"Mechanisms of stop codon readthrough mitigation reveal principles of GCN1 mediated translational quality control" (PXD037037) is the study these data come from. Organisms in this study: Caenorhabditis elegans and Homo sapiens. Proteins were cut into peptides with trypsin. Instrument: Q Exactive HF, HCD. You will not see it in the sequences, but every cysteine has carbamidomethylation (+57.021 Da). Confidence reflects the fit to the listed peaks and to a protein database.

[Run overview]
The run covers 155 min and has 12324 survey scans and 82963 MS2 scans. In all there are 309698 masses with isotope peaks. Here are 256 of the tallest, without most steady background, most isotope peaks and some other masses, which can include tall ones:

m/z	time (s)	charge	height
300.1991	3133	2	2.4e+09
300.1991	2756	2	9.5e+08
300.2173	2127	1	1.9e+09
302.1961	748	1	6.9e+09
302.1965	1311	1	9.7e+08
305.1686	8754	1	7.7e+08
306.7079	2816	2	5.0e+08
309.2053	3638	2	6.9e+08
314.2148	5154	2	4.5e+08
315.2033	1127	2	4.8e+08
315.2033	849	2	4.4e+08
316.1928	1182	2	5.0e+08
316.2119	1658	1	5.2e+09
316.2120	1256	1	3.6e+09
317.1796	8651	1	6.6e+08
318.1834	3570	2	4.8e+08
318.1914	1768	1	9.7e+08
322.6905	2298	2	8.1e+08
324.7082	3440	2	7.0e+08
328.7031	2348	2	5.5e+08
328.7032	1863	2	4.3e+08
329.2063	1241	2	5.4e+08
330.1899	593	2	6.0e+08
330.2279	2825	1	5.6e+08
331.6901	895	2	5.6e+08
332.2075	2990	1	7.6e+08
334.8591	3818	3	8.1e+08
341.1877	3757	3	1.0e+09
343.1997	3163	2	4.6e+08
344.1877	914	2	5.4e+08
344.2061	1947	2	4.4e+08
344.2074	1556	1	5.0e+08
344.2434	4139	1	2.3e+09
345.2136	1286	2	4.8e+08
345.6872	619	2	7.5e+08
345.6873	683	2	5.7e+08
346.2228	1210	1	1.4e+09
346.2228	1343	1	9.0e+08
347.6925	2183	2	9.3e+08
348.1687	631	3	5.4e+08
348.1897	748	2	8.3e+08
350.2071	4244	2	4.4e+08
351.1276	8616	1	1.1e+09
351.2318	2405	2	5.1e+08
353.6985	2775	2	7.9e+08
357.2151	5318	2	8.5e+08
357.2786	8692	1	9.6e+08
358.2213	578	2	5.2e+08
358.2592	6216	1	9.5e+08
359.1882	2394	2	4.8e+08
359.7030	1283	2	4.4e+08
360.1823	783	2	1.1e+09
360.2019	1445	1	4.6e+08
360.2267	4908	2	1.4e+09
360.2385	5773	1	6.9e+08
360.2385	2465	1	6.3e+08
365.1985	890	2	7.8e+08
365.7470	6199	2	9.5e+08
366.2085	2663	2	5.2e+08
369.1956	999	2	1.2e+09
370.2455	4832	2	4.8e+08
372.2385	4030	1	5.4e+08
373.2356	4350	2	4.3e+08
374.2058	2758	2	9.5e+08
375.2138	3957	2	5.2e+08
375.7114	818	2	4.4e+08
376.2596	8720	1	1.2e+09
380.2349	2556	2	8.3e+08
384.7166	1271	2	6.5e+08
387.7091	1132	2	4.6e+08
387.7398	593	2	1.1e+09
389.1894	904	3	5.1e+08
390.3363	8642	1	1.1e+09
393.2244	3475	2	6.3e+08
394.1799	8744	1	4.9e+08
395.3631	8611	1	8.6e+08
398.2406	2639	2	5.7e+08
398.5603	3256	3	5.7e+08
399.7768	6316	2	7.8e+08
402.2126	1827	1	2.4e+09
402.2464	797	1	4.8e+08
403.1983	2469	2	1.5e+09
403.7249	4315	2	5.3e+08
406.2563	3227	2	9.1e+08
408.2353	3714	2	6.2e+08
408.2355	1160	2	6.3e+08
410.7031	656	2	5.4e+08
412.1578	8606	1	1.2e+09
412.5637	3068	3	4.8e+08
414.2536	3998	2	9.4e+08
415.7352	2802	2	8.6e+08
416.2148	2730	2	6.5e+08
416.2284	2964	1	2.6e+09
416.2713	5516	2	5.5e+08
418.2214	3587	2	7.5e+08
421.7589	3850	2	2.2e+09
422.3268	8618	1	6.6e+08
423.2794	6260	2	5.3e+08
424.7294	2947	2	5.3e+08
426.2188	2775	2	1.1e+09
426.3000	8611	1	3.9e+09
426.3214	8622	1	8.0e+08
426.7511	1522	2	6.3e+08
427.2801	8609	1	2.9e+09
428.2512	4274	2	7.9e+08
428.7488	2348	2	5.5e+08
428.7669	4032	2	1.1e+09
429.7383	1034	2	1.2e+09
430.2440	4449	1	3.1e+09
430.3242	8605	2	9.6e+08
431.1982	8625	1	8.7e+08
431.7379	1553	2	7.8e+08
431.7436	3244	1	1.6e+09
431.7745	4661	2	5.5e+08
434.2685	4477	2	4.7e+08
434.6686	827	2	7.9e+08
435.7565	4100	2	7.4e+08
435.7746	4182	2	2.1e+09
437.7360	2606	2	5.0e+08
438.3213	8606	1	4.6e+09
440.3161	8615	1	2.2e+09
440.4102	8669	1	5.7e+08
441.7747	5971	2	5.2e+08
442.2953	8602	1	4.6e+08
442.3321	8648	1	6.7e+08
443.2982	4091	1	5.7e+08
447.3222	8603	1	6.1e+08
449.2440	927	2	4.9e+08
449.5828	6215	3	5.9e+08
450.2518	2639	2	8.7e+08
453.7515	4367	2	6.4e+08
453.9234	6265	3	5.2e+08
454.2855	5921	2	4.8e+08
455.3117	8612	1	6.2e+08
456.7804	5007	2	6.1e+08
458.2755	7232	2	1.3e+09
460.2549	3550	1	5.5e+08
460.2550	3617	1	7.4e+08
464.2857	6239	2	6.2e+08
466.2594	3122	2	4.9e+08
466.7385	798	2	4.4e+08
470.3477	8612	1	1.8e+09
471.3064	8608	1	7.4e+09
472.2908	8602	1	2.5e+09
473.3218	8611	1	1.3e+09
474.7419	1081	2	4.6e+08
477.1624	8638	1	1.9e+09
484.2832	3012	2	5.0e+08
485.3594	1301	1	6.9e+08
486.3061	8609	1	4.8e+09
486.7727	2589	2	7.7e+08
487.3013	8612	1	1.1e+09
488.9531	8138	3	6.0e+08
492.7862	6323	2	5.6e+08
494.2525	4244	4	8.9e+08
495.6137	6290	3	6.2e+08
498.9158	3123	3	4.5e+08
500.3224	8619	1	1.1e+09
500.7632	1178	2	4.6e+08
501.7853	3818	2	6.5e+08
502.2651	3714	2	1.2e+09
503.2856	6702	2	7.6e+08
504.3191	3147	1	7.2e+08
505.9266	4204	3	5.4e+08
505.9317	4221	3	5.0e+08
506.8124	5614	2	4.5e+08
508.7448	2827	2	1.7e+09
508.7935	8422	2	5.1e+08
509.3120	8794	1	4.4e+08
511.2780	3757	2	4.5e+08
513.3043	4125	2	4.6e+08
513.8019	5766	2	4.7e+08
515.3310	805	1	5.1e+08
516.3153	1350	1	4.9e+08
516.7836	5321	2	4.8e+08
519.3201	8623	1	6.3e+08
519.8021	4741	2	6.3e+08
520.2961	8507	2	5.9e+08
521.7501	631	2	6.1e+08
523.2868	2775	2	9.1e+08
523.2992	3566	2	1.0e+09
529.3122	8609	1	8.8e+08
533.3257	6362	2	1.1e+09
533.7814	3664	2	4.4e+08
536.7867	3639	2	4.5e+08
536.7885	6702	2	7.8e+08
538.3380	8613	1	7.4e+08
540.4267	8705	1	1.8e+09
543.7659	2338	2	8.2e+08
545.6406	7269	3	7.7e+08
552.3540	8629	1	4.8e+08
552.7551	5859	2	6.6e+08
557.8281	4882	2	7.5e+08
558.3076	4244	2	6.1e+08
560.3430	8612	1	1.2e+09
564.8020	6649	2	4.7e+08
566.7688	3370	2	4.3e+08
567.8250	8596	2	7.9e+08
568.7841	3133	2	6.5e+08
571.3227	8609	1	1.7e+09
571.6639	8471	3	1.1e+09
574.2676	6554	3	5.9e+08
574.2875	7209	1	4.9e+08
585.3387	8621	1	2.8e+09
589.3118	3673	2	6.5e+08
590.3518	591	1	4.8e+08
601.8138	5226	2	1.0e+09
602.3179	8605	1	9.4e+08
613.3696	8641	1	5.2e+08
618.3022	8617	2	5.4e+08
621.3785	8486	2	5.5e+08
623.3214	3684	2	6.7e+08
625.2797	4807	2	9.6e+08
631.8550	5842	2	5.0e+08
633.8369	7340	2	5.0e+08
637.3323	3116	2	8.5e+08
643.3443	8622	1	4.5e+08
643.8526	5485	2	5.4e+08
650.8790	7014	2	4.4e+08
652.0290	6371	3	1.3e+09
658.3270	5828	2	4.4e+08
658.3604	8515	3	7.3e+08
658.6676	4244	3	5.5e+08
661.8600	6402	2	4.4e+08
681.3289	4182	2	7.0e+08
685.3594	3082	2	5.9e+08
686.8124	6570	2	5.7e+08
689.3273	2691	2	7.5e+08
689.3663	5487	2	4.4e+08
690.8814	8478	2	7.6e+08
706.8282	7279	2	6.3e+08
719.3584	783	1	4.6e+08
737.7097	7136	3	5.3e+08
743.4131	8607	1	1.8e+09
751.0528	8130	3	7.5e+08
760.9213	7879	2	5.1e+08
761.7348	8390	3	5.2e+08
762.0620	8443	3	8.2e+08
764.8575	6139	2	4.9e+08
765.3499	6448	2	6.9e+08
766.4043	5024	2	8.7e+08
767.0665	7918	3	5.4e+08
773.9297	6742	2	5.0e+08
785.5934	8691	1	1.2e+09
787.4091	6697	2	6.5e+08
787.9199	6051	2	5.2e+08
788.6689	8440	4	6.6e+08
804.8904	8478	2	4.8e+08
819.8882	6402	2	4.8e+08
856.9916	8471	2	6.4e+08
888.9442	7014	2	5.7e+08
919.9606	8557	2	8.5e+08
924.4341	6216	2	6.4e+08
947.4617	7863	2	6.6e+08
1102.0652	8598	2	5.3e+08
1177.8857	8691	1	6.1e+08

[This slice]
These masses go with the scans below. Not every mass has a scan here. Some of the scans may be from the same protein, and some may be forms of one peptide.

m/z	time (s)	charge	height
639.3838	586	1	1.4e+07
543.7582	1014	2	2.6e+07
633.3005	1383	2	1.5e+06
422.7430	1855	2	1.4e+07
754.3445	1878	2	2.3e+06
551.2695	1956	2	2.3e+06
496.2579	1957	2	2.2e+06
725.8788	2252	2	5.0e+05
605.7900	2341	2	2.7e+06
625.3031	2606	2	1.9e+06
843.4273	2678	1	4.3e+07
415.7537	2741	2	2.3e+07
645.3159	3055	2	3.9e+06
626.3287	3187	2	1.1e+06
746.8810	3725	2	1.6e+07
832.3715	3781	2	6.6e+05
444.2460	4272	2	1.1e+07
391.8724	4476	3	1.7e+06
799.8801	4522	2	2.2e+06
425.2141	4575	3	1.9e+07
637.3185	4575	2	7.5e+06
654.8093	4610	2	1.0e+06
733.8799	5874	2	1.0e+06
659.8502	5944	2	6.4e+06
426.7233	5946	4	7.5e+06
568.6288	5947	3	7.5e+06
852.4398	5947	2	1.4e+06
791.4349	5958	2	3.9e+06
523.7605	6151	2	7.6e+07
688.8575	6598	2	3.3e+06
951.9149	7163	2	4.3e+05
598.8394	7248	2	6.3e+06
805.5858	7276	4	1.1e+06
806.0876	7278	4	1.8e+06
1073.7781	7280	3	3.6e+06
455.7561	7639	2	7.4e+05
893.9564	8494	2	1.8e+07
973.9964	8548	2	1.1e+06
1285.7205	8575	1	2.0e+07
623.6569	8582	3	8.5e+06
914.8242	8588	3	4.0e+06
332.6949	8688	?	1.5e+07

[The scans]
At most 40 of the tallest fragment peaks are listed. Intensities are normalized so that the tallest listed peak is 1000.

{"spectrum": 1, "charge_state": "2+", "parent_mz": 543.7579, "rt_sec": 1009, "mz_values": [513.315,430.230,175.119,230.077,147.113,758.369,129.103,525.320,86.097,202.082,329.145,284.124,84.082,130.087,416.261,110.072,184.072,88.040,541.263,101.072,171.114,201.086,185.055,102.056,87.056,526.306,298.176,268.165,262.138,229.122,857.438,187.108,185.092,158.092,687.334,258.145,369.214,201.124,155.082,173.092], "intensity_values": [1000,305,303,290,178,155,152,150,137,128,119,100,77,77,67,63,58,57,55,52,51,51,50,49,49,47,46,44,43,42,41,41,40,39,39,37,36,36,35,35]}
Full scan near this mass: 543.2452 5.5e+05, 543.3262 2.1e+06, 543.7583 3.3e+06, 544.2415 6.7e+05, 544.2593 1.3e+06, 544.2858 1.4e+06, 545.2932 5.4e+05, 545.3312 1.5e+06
Possible identities:
1. NDVAEQPADK | 99%
Protein: CSD domain-containing protein (cey-1, O62213)
Annotated peaks: 84.082 immonium K-NH3, 87.056 a1, 88.040 immonium D, 101.072 immonium Q, 102.056 immonium E, 129.103 y1-H2O, 130.087 y1-NH3, 147.113 y1, 202.082 a2, 230.077 b2, 262.138 y2, 284.124 int PAD, 329.145 b3, 430.230 y4, 541.263 y5-NH3, 687.334 y6, 758.369 y7, 857.438 y8

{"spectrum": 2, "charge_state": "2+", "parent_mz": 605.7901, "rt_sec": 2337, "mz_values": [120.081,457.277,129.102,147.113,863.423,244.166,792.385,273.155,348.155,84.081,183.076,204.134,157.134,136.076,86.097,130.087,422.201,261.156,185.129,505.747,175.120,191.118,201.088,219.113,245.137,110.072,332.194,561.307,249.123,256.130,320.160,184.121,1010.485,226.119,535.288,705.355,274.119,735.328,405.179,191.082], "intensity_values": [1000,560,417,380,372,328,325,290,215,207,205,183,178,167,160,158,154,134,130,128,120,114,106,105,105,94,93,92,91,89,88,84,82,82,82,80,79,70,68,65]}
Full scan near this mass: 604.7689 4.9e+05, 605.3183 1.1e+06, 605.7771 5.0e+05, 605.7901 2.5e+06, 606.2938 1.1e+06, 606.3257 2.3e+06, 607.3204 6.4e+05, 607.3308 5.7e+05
Possible identities:
1. [Acetyl]-SAFASSDRAEK | 99%
Protein: CPN-1 (cpn-1, G5EFB5)
Annotated peaks: 84.081 immonium K-NH3, 120.081 immonium F, 129.102 y1-H2O, 130.087 y1-NH3, 147.113 y1, 183.076 b2-H2O, 191.118 int AF-CO, 201.088 b2, 219.113 int AF, 320.160 a3, 348.155 b3, 505.747 y9^2, 705.355 y6, 792.385 y7, 863.423 y8, 1010.485 y9

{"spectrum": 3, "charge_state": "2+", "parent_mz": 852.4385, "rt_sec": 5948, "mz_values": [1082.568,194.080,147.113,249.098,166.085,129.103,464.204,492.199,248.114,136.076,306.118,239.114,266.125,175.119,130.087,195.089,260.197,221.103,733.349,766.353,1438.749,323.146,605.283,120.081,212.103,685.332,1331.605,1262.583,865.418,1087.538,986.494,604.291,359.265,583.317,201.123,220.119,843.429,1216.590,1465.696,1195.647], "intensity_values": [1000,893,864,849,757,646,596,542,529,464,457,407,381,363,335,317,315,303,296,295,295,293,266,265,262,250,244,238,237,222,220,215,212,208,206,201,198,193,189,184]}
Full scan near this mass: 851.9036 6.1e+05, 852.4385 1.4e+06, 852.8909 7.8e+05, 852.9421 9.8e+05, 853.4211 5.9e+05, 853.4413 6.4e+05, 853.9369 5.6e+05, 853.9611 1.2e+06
Possible identities:
1. QHGWLPISAMHEVAK | 90%
Protein: Probable NADH dehydrogenase [ubiquinone] flavoprotein 2, mitochondrial (nduv-2, Q20719)
Annotated peaks: 129.103 y1-H2O, 130.087 y1-NH3, 147.113 y1, 195.089 int HG, 201.123 y2-NH3, 248.114 b2-H2O, 249.098 b2-NH3, 266.125 b2, 306.118 b3-NH3, 323.146 b3, 492.199 b4-NH3, 583.317 y5, 605.283 b5-NH3, 685.332 b12-H2O^2, 843.429 precursor-H2O^2, 1082.568 y10, 1195.647 y11, 1438.749 y13
Further peaks fit a co-eluting peptide: TSGQDETTYSAFLER [z=2] - 175.119 y1, 986.494 y8, 1087.538 y9, 1216.590 y10, 1331.605 y11

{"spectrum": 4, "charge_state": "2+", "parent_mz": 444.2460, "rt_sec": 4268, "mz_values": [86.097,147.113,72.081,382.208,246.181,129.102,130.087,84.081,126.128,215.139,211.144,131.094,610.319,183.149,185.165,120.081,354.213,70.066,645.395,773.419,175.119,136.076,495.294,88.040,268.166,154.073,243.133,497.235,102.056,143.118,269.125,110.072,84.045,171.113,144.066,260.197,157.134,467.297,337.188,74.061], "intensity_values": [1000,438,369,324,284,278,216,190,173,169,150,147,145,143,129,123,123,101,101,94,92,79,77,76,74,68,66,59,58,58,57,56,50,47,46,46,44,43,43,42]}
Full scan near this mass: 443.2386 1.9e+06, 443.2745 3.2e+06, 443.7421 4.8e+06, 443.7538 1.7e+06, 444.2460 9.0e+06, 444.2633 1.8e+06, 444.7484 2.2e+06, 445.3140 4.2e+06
Possible identities:
1. TDPVTGAVK | 50%
2. anything else | 50%
Protein: Sodium leak channel NALCN (NALCN, Q8IZF0, Homo sapiens), if the peptide is right
Annotated peaks: 70.066 immonium P, 72.081 immonium V, 74.061 a1, 84.081 immonium K-NH3, 88.040 immonium D, 129.102 y1-H2O, 130.087 y1-NH3, 147.113 y1, 246.181 y2

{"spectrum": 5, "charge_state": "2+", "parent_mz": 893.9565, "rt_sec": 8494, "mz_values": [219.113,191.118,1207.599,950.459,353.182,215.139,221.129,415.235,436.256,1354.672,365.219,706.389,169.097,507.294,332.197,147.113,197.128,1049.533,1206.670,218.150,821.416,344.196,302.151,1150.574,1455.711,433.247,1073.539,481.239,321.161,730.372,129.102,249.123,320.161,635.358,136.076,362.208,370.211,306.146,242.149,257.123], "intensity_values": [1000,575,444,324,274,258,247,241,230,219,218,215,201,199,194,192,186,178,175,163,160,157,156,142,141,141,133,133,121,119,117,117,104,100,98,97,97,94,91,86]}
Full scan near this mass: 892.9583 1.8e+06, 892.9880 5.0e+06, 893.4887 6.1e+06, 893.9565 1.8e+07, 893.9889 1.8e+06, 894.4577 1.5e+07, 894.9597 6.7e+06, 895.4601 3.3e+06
Possible identities:
1. AFITFGTVEDAQAAFAK | 99%
Protein: Nucleolin homolog 1 (nucl-1, O45181)
Annotated peaks: 129.102 y1-H2O, 147.113 y1, 191.118 a2, 197.128 int IT-H2O, 215.139 int IT, 218.150 y2, 219.113 b2, 221.129 int TF-CO, 249.123 int TF, 306.146 int TFG, 332.197 b3, 344.196 int FIT-H2O, 362.208 int FIT, 365.219 y3, 415.235 b4-H2O, 433.247 b4, 436.256 y4, 507.294 y5, 635.358 y6, 706.389 y7, 821.416 y8, 950.459 y9, 1049.533 y10, 1150.574 y11, 1207.599 y12, 1354.672 y13, 1455.711 y14

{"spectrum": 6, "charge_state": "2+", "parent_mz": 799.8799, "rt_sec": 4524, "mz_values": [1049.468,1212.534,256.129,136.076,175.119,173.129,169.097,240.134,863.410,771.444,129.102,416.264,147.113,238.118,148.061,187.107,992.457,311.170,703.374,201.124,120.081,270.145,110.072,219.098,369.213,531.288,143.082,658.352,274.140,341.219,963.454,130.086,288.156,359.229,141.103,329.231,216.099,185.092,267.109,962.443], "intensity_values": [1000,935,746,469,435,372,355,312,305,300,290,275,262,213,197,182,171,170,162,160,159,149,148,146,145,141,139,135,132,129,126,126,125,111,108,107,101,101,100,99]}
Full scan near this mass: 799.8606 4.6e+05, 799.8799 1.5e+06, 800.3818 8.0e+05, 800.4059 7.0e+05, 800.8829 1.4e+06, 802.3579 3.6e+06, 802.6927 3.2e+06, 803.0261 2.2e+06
Possible identities:
1. VSSIYGECTADQIR | 99%
Protein: BIG2 domain-containing protein (npp-12, P91495)
Annotated peaks: 136.076 immonium Y, 169.097 b2-H2O, 173.129 int SI-CO, 175.119 y1, 187.107 b2, 201.124 int SI, 256.129 b3-H2O, 270.145 int SSI-H2O, 274.140 b3, 288.156 int SSI, 369.213 b4-H2O, 416.264 y3, 531.288 y4, 703.374 y6, 863.410 y7, 992.457 y8, 1049.468 y9, 1212.534 y10

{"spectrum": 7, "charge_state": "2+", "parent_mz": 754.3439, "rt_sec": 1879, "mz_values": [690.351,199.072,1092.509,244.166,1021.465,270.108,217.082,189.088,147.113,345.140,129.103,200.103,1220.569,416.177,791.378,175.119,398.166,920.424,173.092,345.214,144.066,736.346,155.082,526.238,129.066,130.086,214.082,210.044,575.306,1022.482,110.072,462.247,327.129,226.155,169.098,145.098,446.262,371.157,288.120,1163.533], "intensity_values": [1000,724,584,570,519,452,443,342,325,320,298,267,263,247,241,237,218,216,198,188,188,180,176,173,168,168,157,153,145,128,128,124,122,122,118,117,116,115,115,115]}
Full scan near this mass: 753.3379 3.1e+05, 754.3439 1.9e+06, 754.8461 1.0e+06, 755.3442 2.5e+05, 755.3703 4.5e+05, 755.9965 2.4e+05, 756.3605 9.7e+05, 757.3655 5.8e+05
Possible identities:
1. DTAGAATETDETTPK | 99%
Protein: Prion-like-(Q/N-rich)-domain-bearing protein (pqn-27, O02238)
Annotated peaks: 129.066 int AG, 129.103 y1-H2O, 130.086 y1-NH3, 145.098 int TA-CO, 147.113 y1, 155.082 int TA-H2O, 173.092 int TA, 189.088 a2, 199.072 b2-H2O, 200.103 int AGA, 217.082 b2, 226.155 y2-H2O, 244.166 y2, 270.108 b3-H2O, 288.120 b3, 327.129 b4-H2O, 345.140 b4, 345.214 y3, 398.166 b5-H2O, 416.177 b5, 446.262 y4, 575.306 y5, 791.378 y7, 920.424 y8, 1021.465 y9, 1092.509 y10, 1163.533 y11, 1220.569 y12

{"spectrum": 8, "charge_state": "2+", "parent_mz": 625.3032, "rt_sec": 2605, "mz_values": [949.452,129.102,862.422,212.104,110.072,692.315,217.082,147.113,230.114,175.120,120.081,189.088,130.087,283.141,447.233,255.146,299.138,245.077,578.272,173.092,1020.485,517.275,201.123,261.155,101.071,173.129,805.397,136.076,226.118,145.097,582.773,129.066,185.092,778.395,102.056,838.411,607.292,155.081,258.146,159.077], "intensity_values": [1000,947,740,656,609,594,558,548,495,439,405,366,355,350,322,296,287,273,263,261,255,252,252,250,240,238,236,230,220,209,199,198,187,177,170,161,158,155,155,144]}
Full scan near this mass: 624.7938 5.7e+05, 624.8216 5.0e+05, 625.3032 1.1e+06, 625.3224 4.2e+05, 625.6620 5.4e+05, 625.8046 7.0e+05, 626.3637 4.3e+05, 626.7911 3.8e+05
Possible identities:
1. GATASGLNMGNTR | 99%
Protein: CPN-1 (cpn-1, G5EFB5)
Annotated peaks: 101.071 a2, 129.066 b2, 145.097 int AT-CO, 155.081 int AT-H2O, 159.077 int AS, 173.092 int AT, 175.120 y1, 212.104 b3-H2O, 230.114 b3, 258.146 int SGL, 283.141 b4-H2O, 447.233 y4, 578.272 y5, 692.315 y6, 805.397 y7, 862.422 y8, 949.452 y9, 1020.485 y10

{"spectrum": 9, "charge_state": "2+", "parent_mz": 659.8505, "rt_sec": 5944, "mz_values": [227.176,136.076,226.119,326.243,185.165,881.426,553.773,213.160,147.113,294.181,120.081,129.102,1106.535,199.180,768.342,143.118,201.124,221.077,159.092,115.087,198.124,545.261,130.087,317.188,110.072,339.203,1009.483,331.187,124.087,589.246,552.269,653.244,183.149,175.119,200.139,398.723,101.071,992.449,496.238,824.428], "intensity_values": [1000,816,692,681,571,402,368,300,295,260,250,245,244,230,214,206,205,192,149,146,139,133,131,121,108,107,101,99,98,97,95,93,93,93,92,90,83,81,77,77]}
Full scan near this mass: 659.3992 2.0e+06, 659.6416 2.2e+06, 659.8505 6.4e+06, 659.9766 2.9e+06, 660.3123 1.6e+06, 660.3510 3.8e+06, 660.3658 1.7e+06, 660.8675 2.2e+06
Possible identities:
1. IVPQITDEEFK | 99%
Protein: SKA complex subunit 1 (ska-1, Q9XWS0)
Annotated peaks: 101.071 immonium Q, 120.081 immonium F, 129.102 y1-H2O, 130.087 y1-NH3, 147.113 y1, 185.165 a2, 213.160 b2, 294.181 y2, 339.203 int PQI, 496.238 y8-H2O^2, 545.261 y9-NH3^2, 552.269 y4, 553.773 y9^2, 768.342 y6, 881.426 y7, 992.449 y8-NH3, 1009.483 y8, 1106.535 y9

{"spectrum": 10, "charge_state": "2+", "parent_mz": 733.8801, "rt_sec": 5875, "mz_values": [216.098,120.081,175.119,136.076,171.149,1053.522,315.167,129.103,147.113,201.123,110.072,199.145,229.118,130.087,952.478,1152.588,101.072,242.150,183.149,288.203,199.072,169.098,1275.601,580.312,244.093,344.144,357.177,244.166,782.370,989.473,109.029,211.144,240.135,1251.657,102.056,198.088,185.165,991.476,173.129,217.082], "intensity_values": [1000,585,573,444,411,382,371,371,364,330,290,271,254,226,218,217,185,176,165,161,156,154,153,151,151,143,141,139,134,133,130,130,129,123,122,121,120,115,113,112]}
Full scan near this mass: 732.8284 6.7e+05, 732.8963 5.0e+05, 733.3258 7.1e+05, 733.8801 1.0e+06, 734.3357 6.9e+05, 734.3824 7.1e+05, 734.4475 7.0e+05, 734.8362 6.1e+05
Possible identities:
1. SQVVTGISDYEIR | 99%
Protein: Dipeptidyl Peptidase Four (IV) family (dpf-3, H2KZK7)
Annotated peaks: 101.072 immonium Q, 102.056 immonium E, 136.076 immonium Y, 171.149 int VV-CO, 173.129 int VT-CO, 175.119 y1, 198.088 b2-H2O, 199.072 b2-NH3, 199.145 int VV, 201.123 int VT, 216.098 b2, 288.203 y2, 315.167 b3, 580.312 y4, 782.370 y6, 952.478 y8, 1053.522 y9, 1152.588 y10, 1251.657 y11, 1275.601 b12-NH3

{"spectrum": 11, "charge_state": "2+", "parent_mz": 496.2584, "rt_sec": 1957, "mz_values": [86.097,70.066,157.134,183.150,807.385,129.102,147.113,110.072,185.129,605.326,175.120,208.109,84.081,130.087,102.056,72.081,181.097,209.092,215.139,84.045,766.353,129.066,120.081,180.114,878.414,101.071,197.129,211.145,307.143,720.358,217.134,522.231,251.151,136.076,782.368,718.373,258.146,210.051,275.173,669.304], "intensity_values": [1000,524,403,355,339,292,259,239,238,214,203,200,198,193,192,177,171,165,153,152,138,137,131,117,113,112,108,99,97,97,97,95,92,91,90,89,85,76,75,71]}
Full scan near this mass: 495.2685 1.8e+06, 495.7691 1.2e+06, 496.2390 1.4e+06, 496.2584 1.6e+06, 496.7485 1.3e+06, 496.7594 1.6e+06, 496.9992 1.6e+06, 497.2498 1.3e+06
Possible identities:
1. LASDSTLER | 99%
Protein: 1-phosphatidylinositol 4-kinase (CELE_Y75B8A.24, Q9XW63)
Annotated peaks: 84.045 immonium E-H2O, 86.097 immonium L/I, 102.056 immonium E, 157.134 a2, 175.120 y1, 185.129 b2, 605.326 y5, 720.358 y6, 807.385 y7, 878.414 y8

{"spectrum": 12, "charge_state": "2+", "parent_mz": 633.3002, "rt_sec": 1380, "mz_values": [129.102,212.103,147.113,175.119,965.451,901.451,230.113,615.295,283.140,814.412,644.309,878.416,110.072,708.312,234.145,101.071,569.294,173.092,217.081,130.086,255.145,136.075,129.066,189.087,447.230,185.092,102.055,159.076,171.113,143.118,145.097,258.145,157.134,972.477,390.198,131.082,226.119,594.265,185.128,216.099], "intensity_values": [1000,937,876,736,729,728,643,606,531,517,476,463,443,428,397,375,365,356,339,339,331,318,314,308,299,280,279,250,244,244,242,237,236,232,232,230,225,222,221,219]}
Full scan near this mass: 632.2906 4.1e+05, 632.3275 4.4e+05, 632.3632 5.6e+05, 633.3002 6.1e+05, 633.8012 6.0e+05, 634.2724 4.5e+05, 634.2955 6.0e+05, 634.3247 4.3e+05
Against scan 8, the neutral mass is about 15.99 Da heavier. Recurring here: scan 8's b2, b3, y1 and y4. Moved by the same mass: that scan's y5 to 594.265, y6 to 708.312, y8 to 878.416, y9 to 965.451.
Possible identities:
1. GATASGLNM[Oxidation]GNTR | 99%
Protein: CPN-1 (cpn-1, G5EFB5)
Annotated peaks: 101.071 a2, 129.066 b2, 175.119 y1, 212.103 b3-H2O, 216.099 int ASG, 230.113 b3, 258.145 int SGL, 283.140 b4-H2O, 447.230 y4, 594.265 y5, 644.309 y6-CH4SO, 708.312 y6, 814.412 y8-CH4SO, 878.416 y8, 901.451 y9-CH4SO, 965.451 y9

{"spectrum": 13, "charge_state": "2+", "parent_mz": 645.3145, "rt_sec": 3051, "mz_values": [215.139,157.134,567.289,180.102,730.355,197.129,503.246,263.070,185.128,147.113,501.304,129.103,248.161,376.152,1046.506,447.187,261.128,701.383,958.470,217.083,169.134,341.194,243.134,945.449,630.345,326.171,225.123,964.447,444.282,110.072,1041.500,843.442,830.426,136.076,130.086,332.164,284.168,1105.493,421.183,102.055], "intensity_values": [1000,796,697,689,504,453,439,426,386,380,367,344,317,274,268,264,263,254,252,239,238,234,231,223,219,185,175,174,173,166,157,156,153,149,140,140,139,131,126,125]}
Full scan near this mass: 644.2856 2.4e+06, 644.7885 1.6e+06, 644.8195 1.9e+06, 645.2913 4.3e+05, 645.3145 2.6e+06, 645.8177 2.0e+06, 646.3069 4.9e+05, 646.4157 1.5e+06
Possible identities:
1. AIM[Oxidation]DIYPEGHK | 99%
Protein: Probable NADH dehydrogenase [ubiquinone] flavoprotein 2, mitochondrial (nduv-2, Q20719)
Annotated peaks: 102.055 immonium E, 110.072 immonium H, 129.103 y1-H2O, 130.086 y1-NH3, 136.076 immonium Y, 147.113 y1, 157.134 a2, 185.128 b2, 284.168 y2, 332.164 b3, 341.194 y3, 376.152 int IM[Oxidation]D, 421.183 int PEGH, 447.187 b4, 567.289 y5, 730.355 y6, 843.442 y7, 958.470 y8, 1041.500 y9-CH4SO, 1105.493 y9

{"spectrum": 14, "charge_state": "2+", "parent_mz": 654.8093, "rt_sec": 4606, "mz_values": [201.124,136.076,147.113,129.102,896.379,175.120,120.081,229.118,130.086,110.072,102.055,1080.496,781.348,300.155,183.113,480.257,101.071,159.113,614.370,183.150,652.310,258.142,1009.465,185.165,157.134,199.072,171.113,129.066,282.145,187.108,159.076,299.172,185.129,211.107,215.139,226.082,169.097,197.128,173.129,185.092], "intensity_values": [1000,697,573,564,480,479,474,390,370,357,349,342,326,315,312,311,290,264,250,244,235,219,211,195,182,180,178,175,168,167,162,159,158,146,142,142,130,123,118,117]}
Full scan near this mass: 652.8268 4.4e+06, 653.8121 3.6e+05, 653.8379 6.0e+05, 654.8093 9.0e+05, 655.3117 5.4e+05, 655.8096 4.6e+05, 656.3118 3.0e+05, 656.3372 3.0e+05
Possible identities:
1. EVALDEGDGTFR | 99%
Protein: Major facilitator superfamily (MFS) profile domain-containing protein (CELE_F53H8.3, Q20734)
Annotated peaks: 102.055 a1, 120.081 immonium F, 157.134 int AL-CO, 159.076 int GT, 171.113 int VA, 175.120 y1, 185.129 int AL, 201.124 a2, 211.107 b2-H2O, 229.118 b2, 282.145 b3-H2O, 300.155 b3, 480.257 y4, 652.310 y6, 781.348 y7, 896.379 y8, 1009.465 y9, 1080.496 y10

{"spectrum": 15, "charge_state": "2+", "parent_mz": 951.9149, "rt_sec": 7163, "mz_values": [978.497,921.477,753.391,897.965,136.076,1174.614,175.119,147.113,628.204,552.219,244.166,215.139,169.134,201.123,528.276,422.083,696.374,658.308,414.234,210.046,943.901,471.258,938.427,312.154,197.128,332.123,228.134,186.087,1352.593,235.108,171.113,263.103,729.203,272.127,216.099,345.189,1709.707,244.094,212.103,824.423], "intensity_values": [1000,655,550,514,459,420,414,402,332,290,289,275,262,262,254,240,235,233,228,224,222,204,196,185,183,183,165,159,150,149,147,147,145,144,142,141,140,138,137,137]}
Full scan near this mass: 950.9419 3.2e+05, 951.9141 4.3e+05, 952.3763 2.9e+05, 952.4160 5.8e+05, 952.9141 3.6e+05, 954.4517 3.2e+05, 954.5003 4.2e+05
Possible identities: no peptide assigned

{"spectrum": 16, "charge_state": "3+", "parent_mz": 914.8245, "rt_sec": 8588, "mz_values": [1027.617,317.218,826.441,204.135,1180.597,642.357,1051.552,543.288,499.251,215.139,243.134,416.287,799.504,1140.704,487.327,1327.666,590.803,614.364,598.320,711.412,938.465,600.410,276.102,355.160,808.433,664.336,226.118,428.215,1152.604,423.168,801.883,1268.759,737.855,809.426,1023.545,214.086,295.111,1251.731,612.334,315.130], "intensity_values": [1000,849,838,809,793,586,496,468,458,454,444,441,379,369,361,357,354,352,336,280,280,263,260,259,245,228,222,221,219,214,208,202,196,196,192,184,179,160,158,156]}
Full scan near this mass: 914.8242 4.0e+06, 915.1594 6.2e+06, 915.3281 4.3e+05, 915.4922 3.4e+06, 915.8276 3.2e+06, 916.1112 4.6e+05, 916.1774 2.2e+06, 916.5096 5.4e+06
Possible identities:
1. IESGRVPSPQEFM[Oxidation]QLIDAQLAVLGK | 99%
Protein: Thioredoxin reductase-like selenoprotein T homolog selt-1.1 (selt-1.1, Q9U3N5)
Annotated peaks: 204.135 y2, 215.139 a2, 226.118 int PQ, 243.134 b2, 276.102 int M[Oxidation]Q, 295.111 int FM[Oxidation], 315.130 int DAQ, 317.218 y3, 355.160 int PQE, 416.287 y4, 423.168 int FM[Oxidation]Q, 428.215 int IDAQ, 487.327 y5, 543.288 b5, 590.803 b11^2, 600.410 y6, 614.364 a6, 642.357 b6, 664.336 b12^2, 737.855 b13^2, 799.504 y8, 801.883 b14^2, 808.433 b8-H2O, 826.441 b8, 1027.617 y10, 1051.552 b10, 1140.704 y11, 1152.604 a11, 1180.597 b11, 1251.731 y12-NH3, 1268.759 y12, 1327.666 b12

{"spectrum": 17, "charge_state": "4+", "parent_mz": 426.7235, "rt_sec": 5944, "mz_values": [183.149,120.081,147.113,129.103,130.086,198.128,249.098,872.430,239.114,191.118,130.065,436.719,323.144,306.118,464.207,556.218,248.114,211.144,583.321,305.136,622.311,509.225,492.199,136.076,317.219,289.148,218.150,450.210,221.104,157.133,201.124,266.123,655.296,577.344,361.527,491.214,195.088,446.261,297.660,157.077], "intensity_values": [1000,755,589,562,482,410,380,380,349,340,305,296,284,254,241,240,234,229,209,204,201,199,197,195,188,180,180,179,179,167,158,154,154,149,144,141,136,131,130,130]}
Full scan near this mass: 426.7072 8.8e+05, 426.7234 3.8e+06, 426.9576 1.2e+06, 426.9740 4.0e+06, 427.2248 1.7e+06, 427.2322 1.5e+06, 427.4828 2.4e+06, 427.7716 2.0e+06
Same neutral mass as scan 3, in a different charge state and at about the same time. Recurring here: scan 3's b2, b3, y1 and y5.
Possible identities:
1. QHGWLPISAMHEVAK | 99%
Protein: Probable NADH dehydrogenase [ubiquinone] flavoprotein 2, mitochondrial (nduv-2, Q20719)
Annotated peaks: 129.103 y1-H2O, 130.086 y1-NH3, 147.113 y1, 183.149 int LP-CO, 195.088 int HG, 201.124 y2-NH3, 211.144 int LP, 218.150 y2, 248.114 b2-H2O, 249.098 b2-NH3, 266.123 b2, 305.136 b3-H2O, 306.118 b3-NH3, 317.219 y3, 323.144 b3, 361.527 y10^3, 436.719 y8^2, 446.261 y4, 491.214 b4-H2O, 492.199 b4-NH3, 509.225 b4, 583.321 y5, 622.311 b5, 872.430 y8

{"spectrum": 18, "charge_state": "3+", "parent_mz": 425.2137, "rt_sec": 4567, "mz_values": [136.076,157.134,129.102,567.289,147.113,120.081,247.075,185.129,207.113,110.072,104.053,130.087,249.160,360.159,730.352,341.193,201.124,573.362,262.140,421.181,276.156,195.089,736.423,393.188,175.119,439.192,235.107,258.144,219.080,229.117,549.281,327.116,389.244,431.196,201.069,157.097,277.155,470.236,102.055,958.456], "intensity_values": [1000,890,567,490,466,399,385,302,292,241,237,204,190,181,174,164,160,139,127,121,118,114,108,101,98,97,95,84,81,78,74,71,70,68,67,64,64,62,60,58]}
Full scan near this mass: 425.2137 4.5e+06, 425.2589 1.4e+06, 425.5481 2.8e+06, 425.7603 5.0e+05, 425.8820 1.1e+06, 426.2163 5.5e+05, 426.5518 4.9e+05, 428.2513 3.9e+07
Against scan 13, the neutral mass is about 16.00 Da lighter. Recurring here: scan 13's b2, y1, y3, y5, y6 and y8. Shifted by that mass: scan 13's b4 to 431.196.
Possible identities:
1. AIMDIYPEGHK | 99%
Protein: Probable NADH dehydrogenase [ubiquinone] flavoprotein 2, mitochondrial (nduv-2, Q20719)
Annotated peaks: 102.055 immonium E, 104.053 immonium M, 110.072 immonium H, 129.102 y1-H2O, 130.087 y1-NH3, 136.076 immonium Y, 147.113 y1, 157.134 a2, 185.129 b2, 195.089 int GH, 201.124 int DI-CO, 219.080 int MD-CO, 229.117 int DI, 247.075 int MD, 249.160 int IY-CO, 277.155 int IY, 341.193 y3, 360.159 int IMD, 421.181 int PEGH, 431.196 b4, 470.236 y4, 549.281 y5-H2O, 567.289 y5, 730.352 y6, 958.456 y8

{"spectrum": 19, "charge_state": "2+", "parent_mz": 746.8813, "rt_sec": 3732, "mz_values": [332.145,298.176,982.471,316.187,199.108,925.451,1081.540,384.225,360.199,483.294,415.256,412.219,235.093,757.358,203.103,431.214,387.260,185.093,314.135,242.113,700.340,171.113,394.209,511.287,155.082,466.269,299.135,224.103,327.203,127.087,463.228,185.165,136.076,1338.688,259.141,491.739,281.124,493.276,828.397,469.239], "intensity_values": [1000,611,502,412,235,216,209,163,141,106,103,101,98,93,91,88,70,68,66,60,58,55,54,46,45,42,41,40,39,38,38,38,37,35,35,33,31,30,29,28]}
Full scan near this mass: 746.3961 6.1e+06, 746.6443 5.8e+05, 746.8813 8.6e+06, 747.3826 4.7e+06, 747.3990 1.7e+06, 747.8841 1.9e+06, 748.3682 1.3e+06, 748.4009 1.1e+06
Possible identities:
1. GPSGLVGPAGPAGDQGR | 99%
Protein: Cuticle collagen 8 (col-8, P18833)
Annotated peaks: 127.087 a2, 155.082 b2, 224.103 b3-H2O, 242.113 b3, 281.124 b4-H2O, 299.135 b4, 327.203 int GLVG, 360.199 y3, 384.225 a5, 394.209 b5-H2O, 412.219 b5, 463.228 y10^2, 483.294 a6, 491.739 y11^2, 493.276 b6-H2O, 511.287 b6, 700.340 y7, 757.358 y8, 828.397 y9, 925.451 y10, 982.471 y11, 1081.540 y12

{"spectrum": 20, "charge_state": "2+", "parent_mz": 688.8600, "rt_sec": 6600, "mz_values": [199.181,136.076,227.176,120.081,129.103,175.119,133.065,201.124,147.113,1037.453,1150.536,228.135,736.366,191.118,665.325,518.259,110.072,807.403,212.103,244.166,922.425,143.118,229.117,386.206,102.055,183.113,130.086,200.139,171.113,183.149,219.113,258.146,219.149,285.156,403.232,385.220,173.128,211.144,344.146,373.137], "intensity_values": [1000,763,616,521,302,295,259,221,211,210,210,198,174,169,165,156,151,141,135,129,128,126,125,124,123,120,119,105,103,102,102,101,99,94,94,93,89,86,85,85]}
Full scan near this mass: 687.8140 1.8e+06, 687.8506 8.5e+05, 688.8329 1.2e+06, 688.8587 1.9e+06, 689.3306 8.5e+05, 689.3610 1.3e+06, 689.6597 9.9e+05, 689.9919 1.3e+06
Possible identities:
1. LLLDDAAFDQQK | 99%
Protein: SKA complex subunit 1 (ska-1, Q9XWS0)
Annotated peaks: 120.081 immonium F, 129.103 y1-H2O, 130.086 y1-NH3, 147.113 y1, 191.118 int AF-CO, 199.181 a2, 201.124 int LD-CO, 219.113 int AF, 227.176 b2, 229.117 int LD, 258.146 y2-NH3, 344.146 int LDD, 373.137 int DDAA, 385.220 y3-H2O, 386.206 y3-NH3, 403.232 y3, 518.259 y4, 665.325 y5, 736.366 y6, 807.403 y7, 922.425 y8, 1037.453 y9, 1150.536 y10

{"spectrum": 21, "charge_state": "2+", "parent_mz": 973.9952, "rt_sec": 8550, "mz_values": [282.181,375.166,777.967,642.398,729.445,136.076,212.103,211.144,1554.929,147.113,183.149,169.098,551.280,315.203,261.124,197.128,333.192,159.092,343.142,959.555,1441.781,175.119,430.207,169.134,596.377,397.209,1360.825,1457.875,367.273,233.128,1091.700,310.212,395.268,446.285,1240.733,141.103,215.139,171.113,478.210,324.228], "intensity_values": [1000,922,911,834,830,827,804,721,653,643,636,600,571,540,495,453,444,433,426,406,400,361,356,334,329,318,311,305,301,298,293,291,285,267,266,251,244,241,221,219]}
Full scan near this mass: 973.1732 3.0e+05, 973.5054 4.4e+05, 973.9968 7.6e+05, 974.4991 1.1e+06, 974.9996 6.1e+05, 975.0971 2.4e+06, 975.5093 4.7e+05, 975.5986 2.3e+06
Possible identities:
1. YPNMPIEGANFAPVLWK | 90%
Protein: Thioredoxin reductase-like selenoprotein T homolog selt-1.1 (selt-1.1, Q9U3N5)
Annotated peaks: 136.076 immonium Y, 147.113 y1, 159.092 immonium W, 233.128 a2, 261.124 b2, 310.212 int PVL, 333.192 y2, 343.142 int PNM, 375.166 b3, 397.209 int PIEG, 430.207 int NFAP, 642.398 y5, 1441.781 y13

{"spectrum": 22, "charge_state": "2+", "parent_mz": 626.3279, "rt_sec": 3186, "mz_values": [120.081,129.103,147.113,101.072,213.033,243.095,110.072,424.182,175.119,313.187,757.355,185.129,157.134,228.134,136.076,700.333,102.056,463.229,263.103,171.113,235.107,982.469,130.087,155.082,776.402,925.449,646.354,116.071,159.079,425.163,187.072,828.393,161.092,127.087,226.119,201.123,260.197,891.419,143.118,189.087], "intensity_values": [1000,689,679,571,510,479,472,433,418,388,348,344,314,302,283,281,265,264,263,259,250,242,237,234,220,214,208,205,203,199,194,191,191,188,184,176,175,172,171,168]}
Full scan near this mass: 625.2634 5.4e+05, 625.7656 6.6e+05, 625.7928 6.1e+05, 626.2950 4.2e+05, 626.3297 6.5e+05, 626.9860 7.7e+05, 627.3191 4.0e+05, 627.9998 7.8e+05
Against scan 19, this peptide measures about 241.11 Da lighter. Shared peaks include scan 19's y7, y8, y9, y10, y10^2 and y11. Moved by the same mass: that scan's b5 to 171.113 (b2 here).
Possible identities:
1. GLVGPAGPAGDQGR | 99%
Protein: Cuticle collagen 8 (col-8, P18833)
Annotated peaks: 101.072 immonium Q, 143.118 a2, 171.113 b2, 175.119 y1, 463.229 y10^2, 700.333 y7, 757.355 y8, 828.393 y9, 925.449 y10, 982.469 y11

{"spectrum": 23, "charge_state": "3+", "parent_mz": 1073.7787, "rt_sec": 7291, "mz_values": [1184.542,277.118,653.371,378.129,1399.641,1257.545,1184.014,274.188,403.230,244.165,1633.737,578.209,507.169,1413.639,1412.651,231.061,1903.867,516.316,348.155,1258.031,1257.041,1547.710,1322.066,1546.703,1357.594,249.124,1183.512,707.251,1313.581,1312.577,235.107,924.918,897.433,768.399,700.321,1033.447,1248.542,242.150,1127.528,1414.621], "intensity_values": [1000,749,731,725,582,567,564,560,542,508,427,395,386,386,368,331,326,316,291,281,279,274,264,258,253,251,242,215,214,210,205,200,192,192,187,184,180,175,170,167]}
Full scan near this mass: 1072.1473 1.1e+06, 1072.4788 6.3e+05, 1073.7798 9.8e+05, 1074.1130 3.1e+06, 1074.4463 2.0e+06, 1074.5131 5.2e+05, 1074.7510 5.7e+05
Possible identities:
1. DDFEAEFGDETDSQSFSQGTEEDHIEVR | 99%
Protein: Thioredoxin reductase-like selenoprotein T homolog selt-1.1 (selt-1.1, Q9U3N5)
Annotated peaks: 231.061 b2, 235.107 int SF, 249.124 int FE-CO, 274.188 y2, 277.118 int FE, 348.155 int FEA, 378.129 b3, 403.230 y3, 507.169 b4, 516.316 y4, 578.209 b5, 653.371 y5, 700.321 y12^2, 707.251 b6, 768.399 y6, 897.433 y7, 924.918 y16^2, 1127.528 y9, 1183.512 y21^2, 1184.014 y21^2 isotope, 1184.542 y10, 1248.542 y22-NH3^2, 1257.041 y22^2, 1257.545 y22^2 isotope, 1399.641 y12, 1546.703 y13, 1547.710 y13 isotope, 1633.737 y14

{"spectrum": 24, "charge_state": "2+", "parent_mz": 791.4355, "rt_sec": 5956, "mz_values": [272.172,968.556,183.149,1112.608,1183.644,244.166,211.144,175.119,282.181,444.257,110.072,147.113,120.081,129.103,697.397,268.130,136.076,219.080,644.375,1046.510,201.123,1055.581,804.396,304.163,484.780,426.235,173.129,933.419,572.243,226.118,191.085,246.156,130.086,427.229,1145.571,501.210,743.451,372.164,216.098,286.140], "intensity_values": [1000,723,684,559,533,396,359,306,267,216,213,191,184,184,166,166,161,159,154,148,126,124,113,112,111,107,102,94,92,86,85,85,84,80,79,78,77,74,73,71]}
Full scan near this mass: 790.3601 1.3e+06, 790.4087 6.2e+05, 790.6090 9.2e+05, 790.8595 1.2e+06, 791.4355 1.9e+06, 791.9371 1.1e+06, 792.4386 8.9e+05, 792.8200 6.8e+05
Possible identities:
1. STPIAGSPQVSLPTAR | 99%
Protein: BIG2 domain-containing protein (npp-12, P91495)
Annotated peaks: 175.119 y1, 216.098 int AGS, 246.156 y2, 268.130 b3-H2O, 282.181 int PIA, 286.140 b3, 426.235 int PIAGS, 427.229 y4-NH3, 444.257 y4, 484.780 y9^2, 644.375 y6, 697.397 y14^2, 743.451 y7, 968.556 y9, 1055.581 y10, 1112.608 y11, 1183.644 y12

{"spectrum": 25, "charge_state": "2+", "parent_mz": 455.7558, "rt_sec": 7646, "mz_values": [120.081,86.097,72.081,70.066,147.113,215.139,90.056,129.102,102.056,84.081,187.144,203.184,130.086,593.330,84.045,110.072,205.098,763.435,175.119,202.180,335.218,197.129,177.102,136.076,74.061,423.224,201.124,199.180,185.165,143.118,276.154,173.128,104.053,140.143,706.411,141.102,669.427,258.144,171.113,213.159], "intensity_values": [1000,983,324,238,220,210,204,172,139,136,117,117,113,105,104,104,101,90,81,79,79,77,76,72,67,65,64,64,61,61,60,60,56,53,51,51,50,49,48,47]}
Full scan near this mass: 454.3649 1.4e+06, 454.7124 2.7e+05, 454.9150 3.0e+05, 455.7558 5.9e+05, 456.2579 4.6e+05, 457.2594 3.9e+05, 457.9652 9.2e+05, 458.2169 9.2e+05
Possible identities:
1. FGLGLFEK | 99%
Protein: 1-phosphatidylinositol 4-kinase (CELE_Y75B8A.24, Q9XW63)
Annotated peaks: 84.045 immonium E-H2O, 84.081 immonium K-NH3, 86.097 immonium L/I, 102.056 immonium E, 120.081 immonium F, 129.102 y1-H2O, 130.086 y1-NH3, 143.118 int GL-CO, 147.113 y1, 171.113 int GL, 177.102 a2, 205.098 b2, 258.144 y2-H2O, 276.154 y2, 423.224 y3, 593.330 y5, 706.411 y6, 763.435 y7

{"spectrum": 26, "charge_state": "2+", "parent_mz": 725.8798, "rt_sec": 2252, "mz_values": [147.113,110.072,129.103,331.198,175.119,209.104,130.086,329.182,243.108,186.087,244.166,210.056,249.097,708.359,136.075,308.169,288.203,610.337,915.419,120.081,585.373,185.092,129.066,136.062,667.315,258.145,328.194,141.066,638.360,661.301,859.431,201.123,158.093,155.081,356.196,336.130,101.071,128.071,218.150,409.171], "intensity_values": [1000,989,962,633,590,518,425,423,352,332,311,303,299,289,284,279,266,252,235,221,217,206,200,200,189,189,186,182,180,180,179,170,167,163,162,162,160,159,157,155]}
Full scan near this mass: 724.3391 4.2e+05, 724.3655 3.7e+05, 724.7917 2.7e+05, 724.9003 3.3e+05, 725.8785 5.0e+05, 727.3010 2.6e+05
Possible identities: no reliable match

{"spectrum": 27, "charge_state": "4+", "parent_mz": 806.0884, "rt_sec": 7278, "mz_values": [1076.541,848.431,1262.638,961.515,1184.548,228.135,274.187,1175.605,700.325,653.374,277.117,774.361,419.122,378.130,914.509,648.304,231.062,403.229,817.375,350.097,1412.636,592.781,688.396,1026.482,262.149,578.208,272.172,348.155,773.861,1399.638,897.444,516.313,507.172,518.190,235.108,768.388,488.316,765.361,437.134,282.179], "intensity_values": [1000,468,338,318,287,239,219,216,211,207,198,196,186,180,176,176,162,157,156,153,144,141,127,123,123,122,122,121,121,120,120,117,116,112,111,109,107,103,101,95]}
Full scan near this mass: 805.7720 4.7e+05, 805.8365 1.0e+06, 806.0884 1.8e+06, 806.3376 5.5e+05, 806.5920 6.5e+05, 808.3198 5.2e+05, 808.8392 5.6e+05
Possible identities:
1. DDFEAEFGDETDSQSFSQGTEEDHIEVR picked at isotope +2 | 99%
Protein: Thioredoxin reductase-like selenoprotein T homolog selt-1.1 (selt-1.1, Q9U3N5)
Annotated peaks: 231.062 b2, 274.187 y2, 348.155 int FEA, 378.130 b3, 403.229 y3, 507.172 b4, 516.313 y4, 578.208 b5, 592.781 y10^2, 653.374 y5, 700.325 y12^2, 773.861 y13^2, 774.361 y13^2 isotope, 817.375 y14^2, 897.444 y7, 1026.482 y8, 1184.548 y10, 1399.638 y12

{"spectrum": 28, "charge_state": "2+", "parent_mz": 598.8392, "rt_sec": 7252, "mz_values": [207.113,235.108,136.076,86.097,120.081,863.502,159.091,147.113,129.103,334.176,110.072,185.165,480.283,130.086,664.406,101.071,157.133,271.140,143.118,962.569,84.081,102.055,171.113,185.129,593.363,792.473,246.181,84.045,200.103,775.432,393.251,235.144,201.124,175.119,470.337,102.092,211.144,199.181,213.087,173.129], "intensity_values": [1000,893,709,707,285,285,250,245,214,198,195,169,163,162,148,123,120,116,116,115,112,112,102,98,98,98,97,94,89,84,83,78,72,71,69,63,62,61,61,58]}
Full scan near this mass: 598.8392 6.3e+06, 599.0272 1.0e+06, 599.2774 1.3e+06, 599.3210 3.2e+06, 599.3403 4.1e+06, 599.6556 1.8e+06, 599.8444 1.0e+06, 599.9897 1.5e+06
Possible identities:
1. AYVAQALSFVK | 99%
Protein: Thioredoxin reductase-like selenoprotein T homolog selt-1.1 (selt-1.1, Q9U3N5)
Annotated peaks: 84.045 immonium Q-NH3, 84.081 immonium K-NH3, 86.097 immonium L/I, 101.071 immonium Q, 120.081 immonium F, 129.103 y1-H2O, 130.086 y1-NH3, 136.076 immonium Y, 143.118 int VA-CO, 147.113 y1, 157.133 int AL-CO, 171.113 int VA, 173.129 int LS-CO, 185.129 int AL, 200.103 int AQ, 201.124 int LS, 207.113 a2, 235.108 b2, 246.181 y2, 271.140 int AQA, 334.176 b3, 393.251 y3, 480.283 y4, 593.363 y5, 664.406 y6, 775.432 y7-NH3, 792.473 y7, 863.502 y8, 962.569 y9

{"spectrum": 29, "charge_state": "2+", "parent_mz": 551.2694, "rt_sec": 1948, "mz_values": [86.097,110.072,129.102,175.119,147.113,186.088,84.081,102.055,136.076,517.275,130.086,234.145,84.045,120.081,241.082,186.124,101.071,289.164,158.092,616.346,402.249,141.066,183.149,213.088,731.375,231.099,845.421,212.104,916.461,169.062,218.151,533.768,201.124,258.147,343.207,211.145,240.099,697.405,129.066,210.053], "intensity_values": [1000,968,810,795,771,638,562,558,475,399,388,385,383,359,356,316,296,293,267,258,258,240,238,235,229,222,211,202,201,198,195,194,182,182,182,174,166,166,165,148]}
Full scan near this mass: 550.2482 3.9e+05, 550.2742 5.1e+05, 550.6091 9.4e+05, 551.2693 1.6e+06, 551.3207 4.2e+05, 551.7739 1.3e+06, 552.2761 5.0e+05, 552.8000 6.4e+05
Possible identities:
1. ANANDVDLNR | 99%
Protein: Peptidase M14 carboxypeptidase A domain-containing protein (cpd-1, P91359)
Annotated peaks: 86.097 immonium L/I, 158.092 a2, 169.062 b2-NH3, 175.119 y1, 186.088 b2, 240.099 b3-NH3, 289.164 y2, 402.249 y3, 517.275 y4, 616.346 y5, 731.375 y6, 845.421 y7, 916.461 y8

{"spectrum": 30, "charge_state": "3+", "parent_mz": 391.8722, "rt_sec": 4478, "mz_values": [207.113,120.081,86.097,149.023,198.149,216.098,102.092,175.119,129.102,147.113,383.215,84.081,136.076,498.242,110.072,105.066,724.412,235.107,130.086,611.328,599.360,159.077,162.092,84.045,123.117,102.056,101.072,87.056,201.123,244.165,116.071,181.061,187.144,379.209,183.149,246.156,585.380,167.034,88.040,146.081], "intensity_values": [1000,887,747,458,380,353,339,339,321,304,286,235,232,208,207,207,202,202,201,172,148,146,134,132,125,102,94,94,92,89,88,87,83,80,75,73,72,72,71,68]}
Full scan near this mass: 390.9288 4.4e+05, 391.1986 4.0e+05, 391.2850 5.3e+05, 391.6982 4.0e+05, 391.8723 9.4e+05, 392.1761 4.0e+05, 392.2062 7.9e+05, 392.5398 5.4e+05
Possible identities:
1. SFSQLIDHAR | 99%
Protein: Dipeptidyl Peptidase Four (IV) family (dpf-3, H2KZK7)
Annotated peaks: 84.045 immonium Q-NH3, 86.097 immonium L/I, 88.040 immonium D, 101.072 immonium Q, 110.072 immonium H, 120.081 immonium F, 175.119 y1, 207.113 a2, 216.098 int SQ, 235.107 b2, 246.156 y2, 383.215 y3, 498.242 y4, 611.328 y5, 724.412 y6

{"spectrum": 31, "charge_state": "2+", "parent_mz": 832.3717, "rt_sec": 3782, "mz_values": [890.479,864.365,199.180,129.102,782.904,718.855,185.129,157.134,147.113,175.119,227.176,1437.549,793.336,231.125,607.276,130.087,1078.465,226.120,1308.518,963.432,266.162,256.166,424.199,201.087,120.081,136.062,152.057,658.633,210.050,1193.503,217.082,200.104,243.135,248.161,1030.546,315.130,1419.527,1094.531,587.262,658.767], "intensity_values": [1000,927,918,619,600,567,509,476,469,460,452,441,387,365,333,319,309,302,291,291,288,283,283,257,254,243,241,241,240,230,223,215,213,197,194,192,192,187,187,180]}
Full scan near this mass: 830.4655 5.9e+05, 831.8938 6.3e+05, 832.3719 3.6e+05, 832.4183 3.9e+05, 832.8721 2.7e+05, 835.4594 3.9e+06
Possible identities:
1. ILEDDDVAADEESSR | 99%
Protein: Hepatocellular carcinoma-associated antigen 59 (CELE_T23G11.4, Q9XVH9)
Annotated peaks: 175.119 y1, 199.180 a2, 227.176 b2, 607.276 y5, 793.336 y7, 864.365 y8, 963.432 y9, 1078.465 y10, 1193.503 y11, 1308.518 y12, 1419.527 y13-H2O, 1437.549 y13

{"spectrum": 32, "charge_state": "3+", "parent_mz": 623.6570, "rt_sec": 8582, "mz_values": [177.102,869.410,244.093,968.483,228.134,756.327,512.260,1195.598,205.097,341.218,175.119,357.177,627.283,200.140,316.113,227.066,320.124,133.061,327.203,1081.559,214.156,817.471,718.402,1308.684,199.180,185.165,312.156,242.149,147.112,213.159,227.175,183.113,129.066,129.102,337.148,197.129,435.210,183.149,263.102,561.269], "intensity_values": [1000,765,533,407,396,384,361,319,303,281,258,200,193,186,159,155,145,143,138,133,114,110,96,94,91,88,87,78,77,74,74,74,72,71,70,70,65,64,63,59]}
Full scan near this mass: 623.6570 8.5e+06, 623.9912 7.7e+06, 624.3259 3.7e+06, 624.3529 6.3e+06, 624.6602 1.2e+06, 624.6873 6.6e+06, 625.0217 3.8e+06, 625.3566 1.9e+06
Possible identities:
1. GFDQLINLVIEDAHER | 99%
Protein: U6 snRNA-associated Sm-like protein LSm8 (lsm-8, Q95XD4)
Annotated peaks: 175.119 y1, 177.102 a2, 185.165 int LV-CO, 199.180 int LI-CO, 200.140 int IN-CO, 205.097 b2, 213.159 int LV, 214.156 int QL-CO, 227.175 int LI, 228.134 int IN, 242.149 int QL, 244.093 int DQ, 263.102 int FD, 316.113 int EDA, 320.124 b3, 327.203 int NLV, 341.218 int LIN, 357.177 int DQL, 435.210 y7^2, 512.260 y4, 561.269 b5, 627.283 y5, 756.327 y6, 869.410 y7, 968.483 y8, 1081.559 y9, 1195.598 y10, 1308.684 y11

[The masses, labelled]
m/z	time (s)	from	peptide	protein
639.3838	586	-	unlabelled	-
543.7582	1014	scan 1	NDVAEQPADK	cey-1
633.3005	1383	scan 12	GATASGLNM[Oxidation]GNTR	cpn-1
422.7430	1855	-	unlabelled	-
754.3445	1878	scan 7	DTAGAATETDETTPK	pqn-27
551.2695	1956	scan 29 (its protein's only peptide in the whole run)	ANANDVDLNR	cpd-1 (rests on one peptide)
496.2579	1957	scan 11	LASDSTLER	1-phosphatidylinositol 4-kinase (Q9XW63)
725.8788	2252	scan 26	unlabelled	-
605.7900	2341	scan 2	[Acetyl]-SAFASSDRAEK	cpn-1
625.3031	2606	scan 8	GATASGLNMGNTR	cpn-1
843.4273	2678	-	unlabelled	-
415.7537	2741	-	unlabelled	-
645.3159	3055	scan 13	AIM[Oxidation]DIYPEGHK	nduv-2
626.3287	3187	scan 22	GLVGPAGPAGDQGR	col-8
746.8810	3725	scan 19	GPSGLVGPAGPAGDQGR	col-8
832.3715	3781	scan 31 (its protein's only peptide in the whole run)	ILEDDDVAADEESSR	Hepatocellular carcinoma-associated antigen 59 (Q9XVH9) (rests on one peptide)
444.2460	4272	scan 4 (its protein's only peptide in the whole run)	TDPVTGAVK (uncertain)	NALCN, if the peptide is right (rests on one peptide)
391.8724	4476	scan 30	SFSQLIDHAR	dpf-3
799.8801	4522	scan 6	VSSIYGECTADQIR	npp-12
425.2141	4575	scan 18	AIMDIYPEGHK	nduv-2
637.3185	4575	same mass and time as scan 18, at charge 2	AIMDIYPEGHK	nduv-2
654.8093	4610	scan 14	EVALDEGDGTFR	Major facilitator superfamily (MFS) profile domain-containing protein (Q20734)
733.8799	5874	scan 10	SQVVTGISDYEIR	dpf-3
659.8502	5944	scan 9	IVPQITDEEFK	ska-1
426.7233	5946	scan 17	QHGWLPISAMHEVAK	nduv-2
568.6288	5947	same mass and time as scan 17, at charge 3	QHGWLPISAMHEVAK	nduv-2
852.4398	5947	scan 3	QHGWLPISAMHEVAK	nduv-2
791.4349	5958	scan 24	STPIAGSPQVSLPTAR	npp-12
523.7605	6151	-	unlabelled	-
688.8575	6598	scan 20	LLLDDAAFDQQK	ska-1
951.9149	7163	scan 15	unlabelled	-
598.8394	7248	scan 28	AYVAQALSFVK	selt-1.1
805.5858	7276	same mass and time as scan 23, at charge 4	DDFEAEFGDETDSQSFSQGTEEDHIEVR	selt-1.1
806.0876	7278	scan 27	DDFEAEFGDETDSQSFSQGTEEDHIEVR picked at isotope +2	selt-1.1
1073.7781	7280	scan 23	DDFEAEFGDETDSQSFSQGTEEDHIEVR	selt-1.1
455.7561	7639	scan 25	FGLGLFEK	1-phosphatidylinositol 4-kinase (Q9XW63)
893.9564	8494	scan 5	AFITFGTVEDAQAAFAK	nucl-1
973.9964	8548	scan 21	YPNMPIEGANFAPVLWK	selt-1.1
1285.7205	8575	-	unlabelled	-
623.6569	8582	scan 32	GFDQLINLVIEDAHER	lsm-8
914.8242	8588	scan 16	IESGRVPSPQEFM[Oxidation]QLIDAQLAVLGK	selt-1.1
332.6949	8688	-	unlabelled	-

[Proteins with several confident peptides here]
- Scans 2, 8 and 12: 2 peptides of CPN-1 (cpn-1, G5EFB5). These scans cover residues 2-12 and 178-190 of its 192 residues.
- Scans 3, 13, 17 and 18: 2 peptides of Probable NADH dehydrogenase [ubiquinone] flavoprotein 2, mitochondrial (nduv-2, Q20719). These scans cover residues 54-64 and 78-92 of its 239 residues.
- Scans 6 and 24: 2 peptides of BIG2 domain-containing protein (npp-12, P91495). These scans cover residues 1509-1522 and 1814-1829 of its 1847 residues.
- Scans 9 and 20: 2 peptides of SKA complex subunit 1 (ska-1, Q9XWS0). These scans cover residues 42-53 and 122-132 of its 243 residues.
- Scans 10 and 30: 2 peptides of Dipeptidyl Peptidase Four (IV) family (dpf-3, H2KZK7). These scans cover residues 44-53 and 152-164 of its 931 residues.
- Scans 11 and 25: 2 peptides of 1-phosphatidylinositol 4-kinase (CELE_Y75B8A.24, Q9XW63). These scans cover residues 489-497 and 1205-1212 of its 2106 residues.
- Scans 16, 21, 23, 27 and 28: 4 peptides of Thioredoxin reductase-like selenoprotein T homolog selt-1.1 (selt-1.1, Q9U3N5). These scans cover residues 40-67, 112-139 and 208-232 of its 247 residues.
- Scans 19 and 22: 2 peptides of Cuticle collagen 8 (col-8, P18833). These scans cover residues 147-163 of its 282 residues.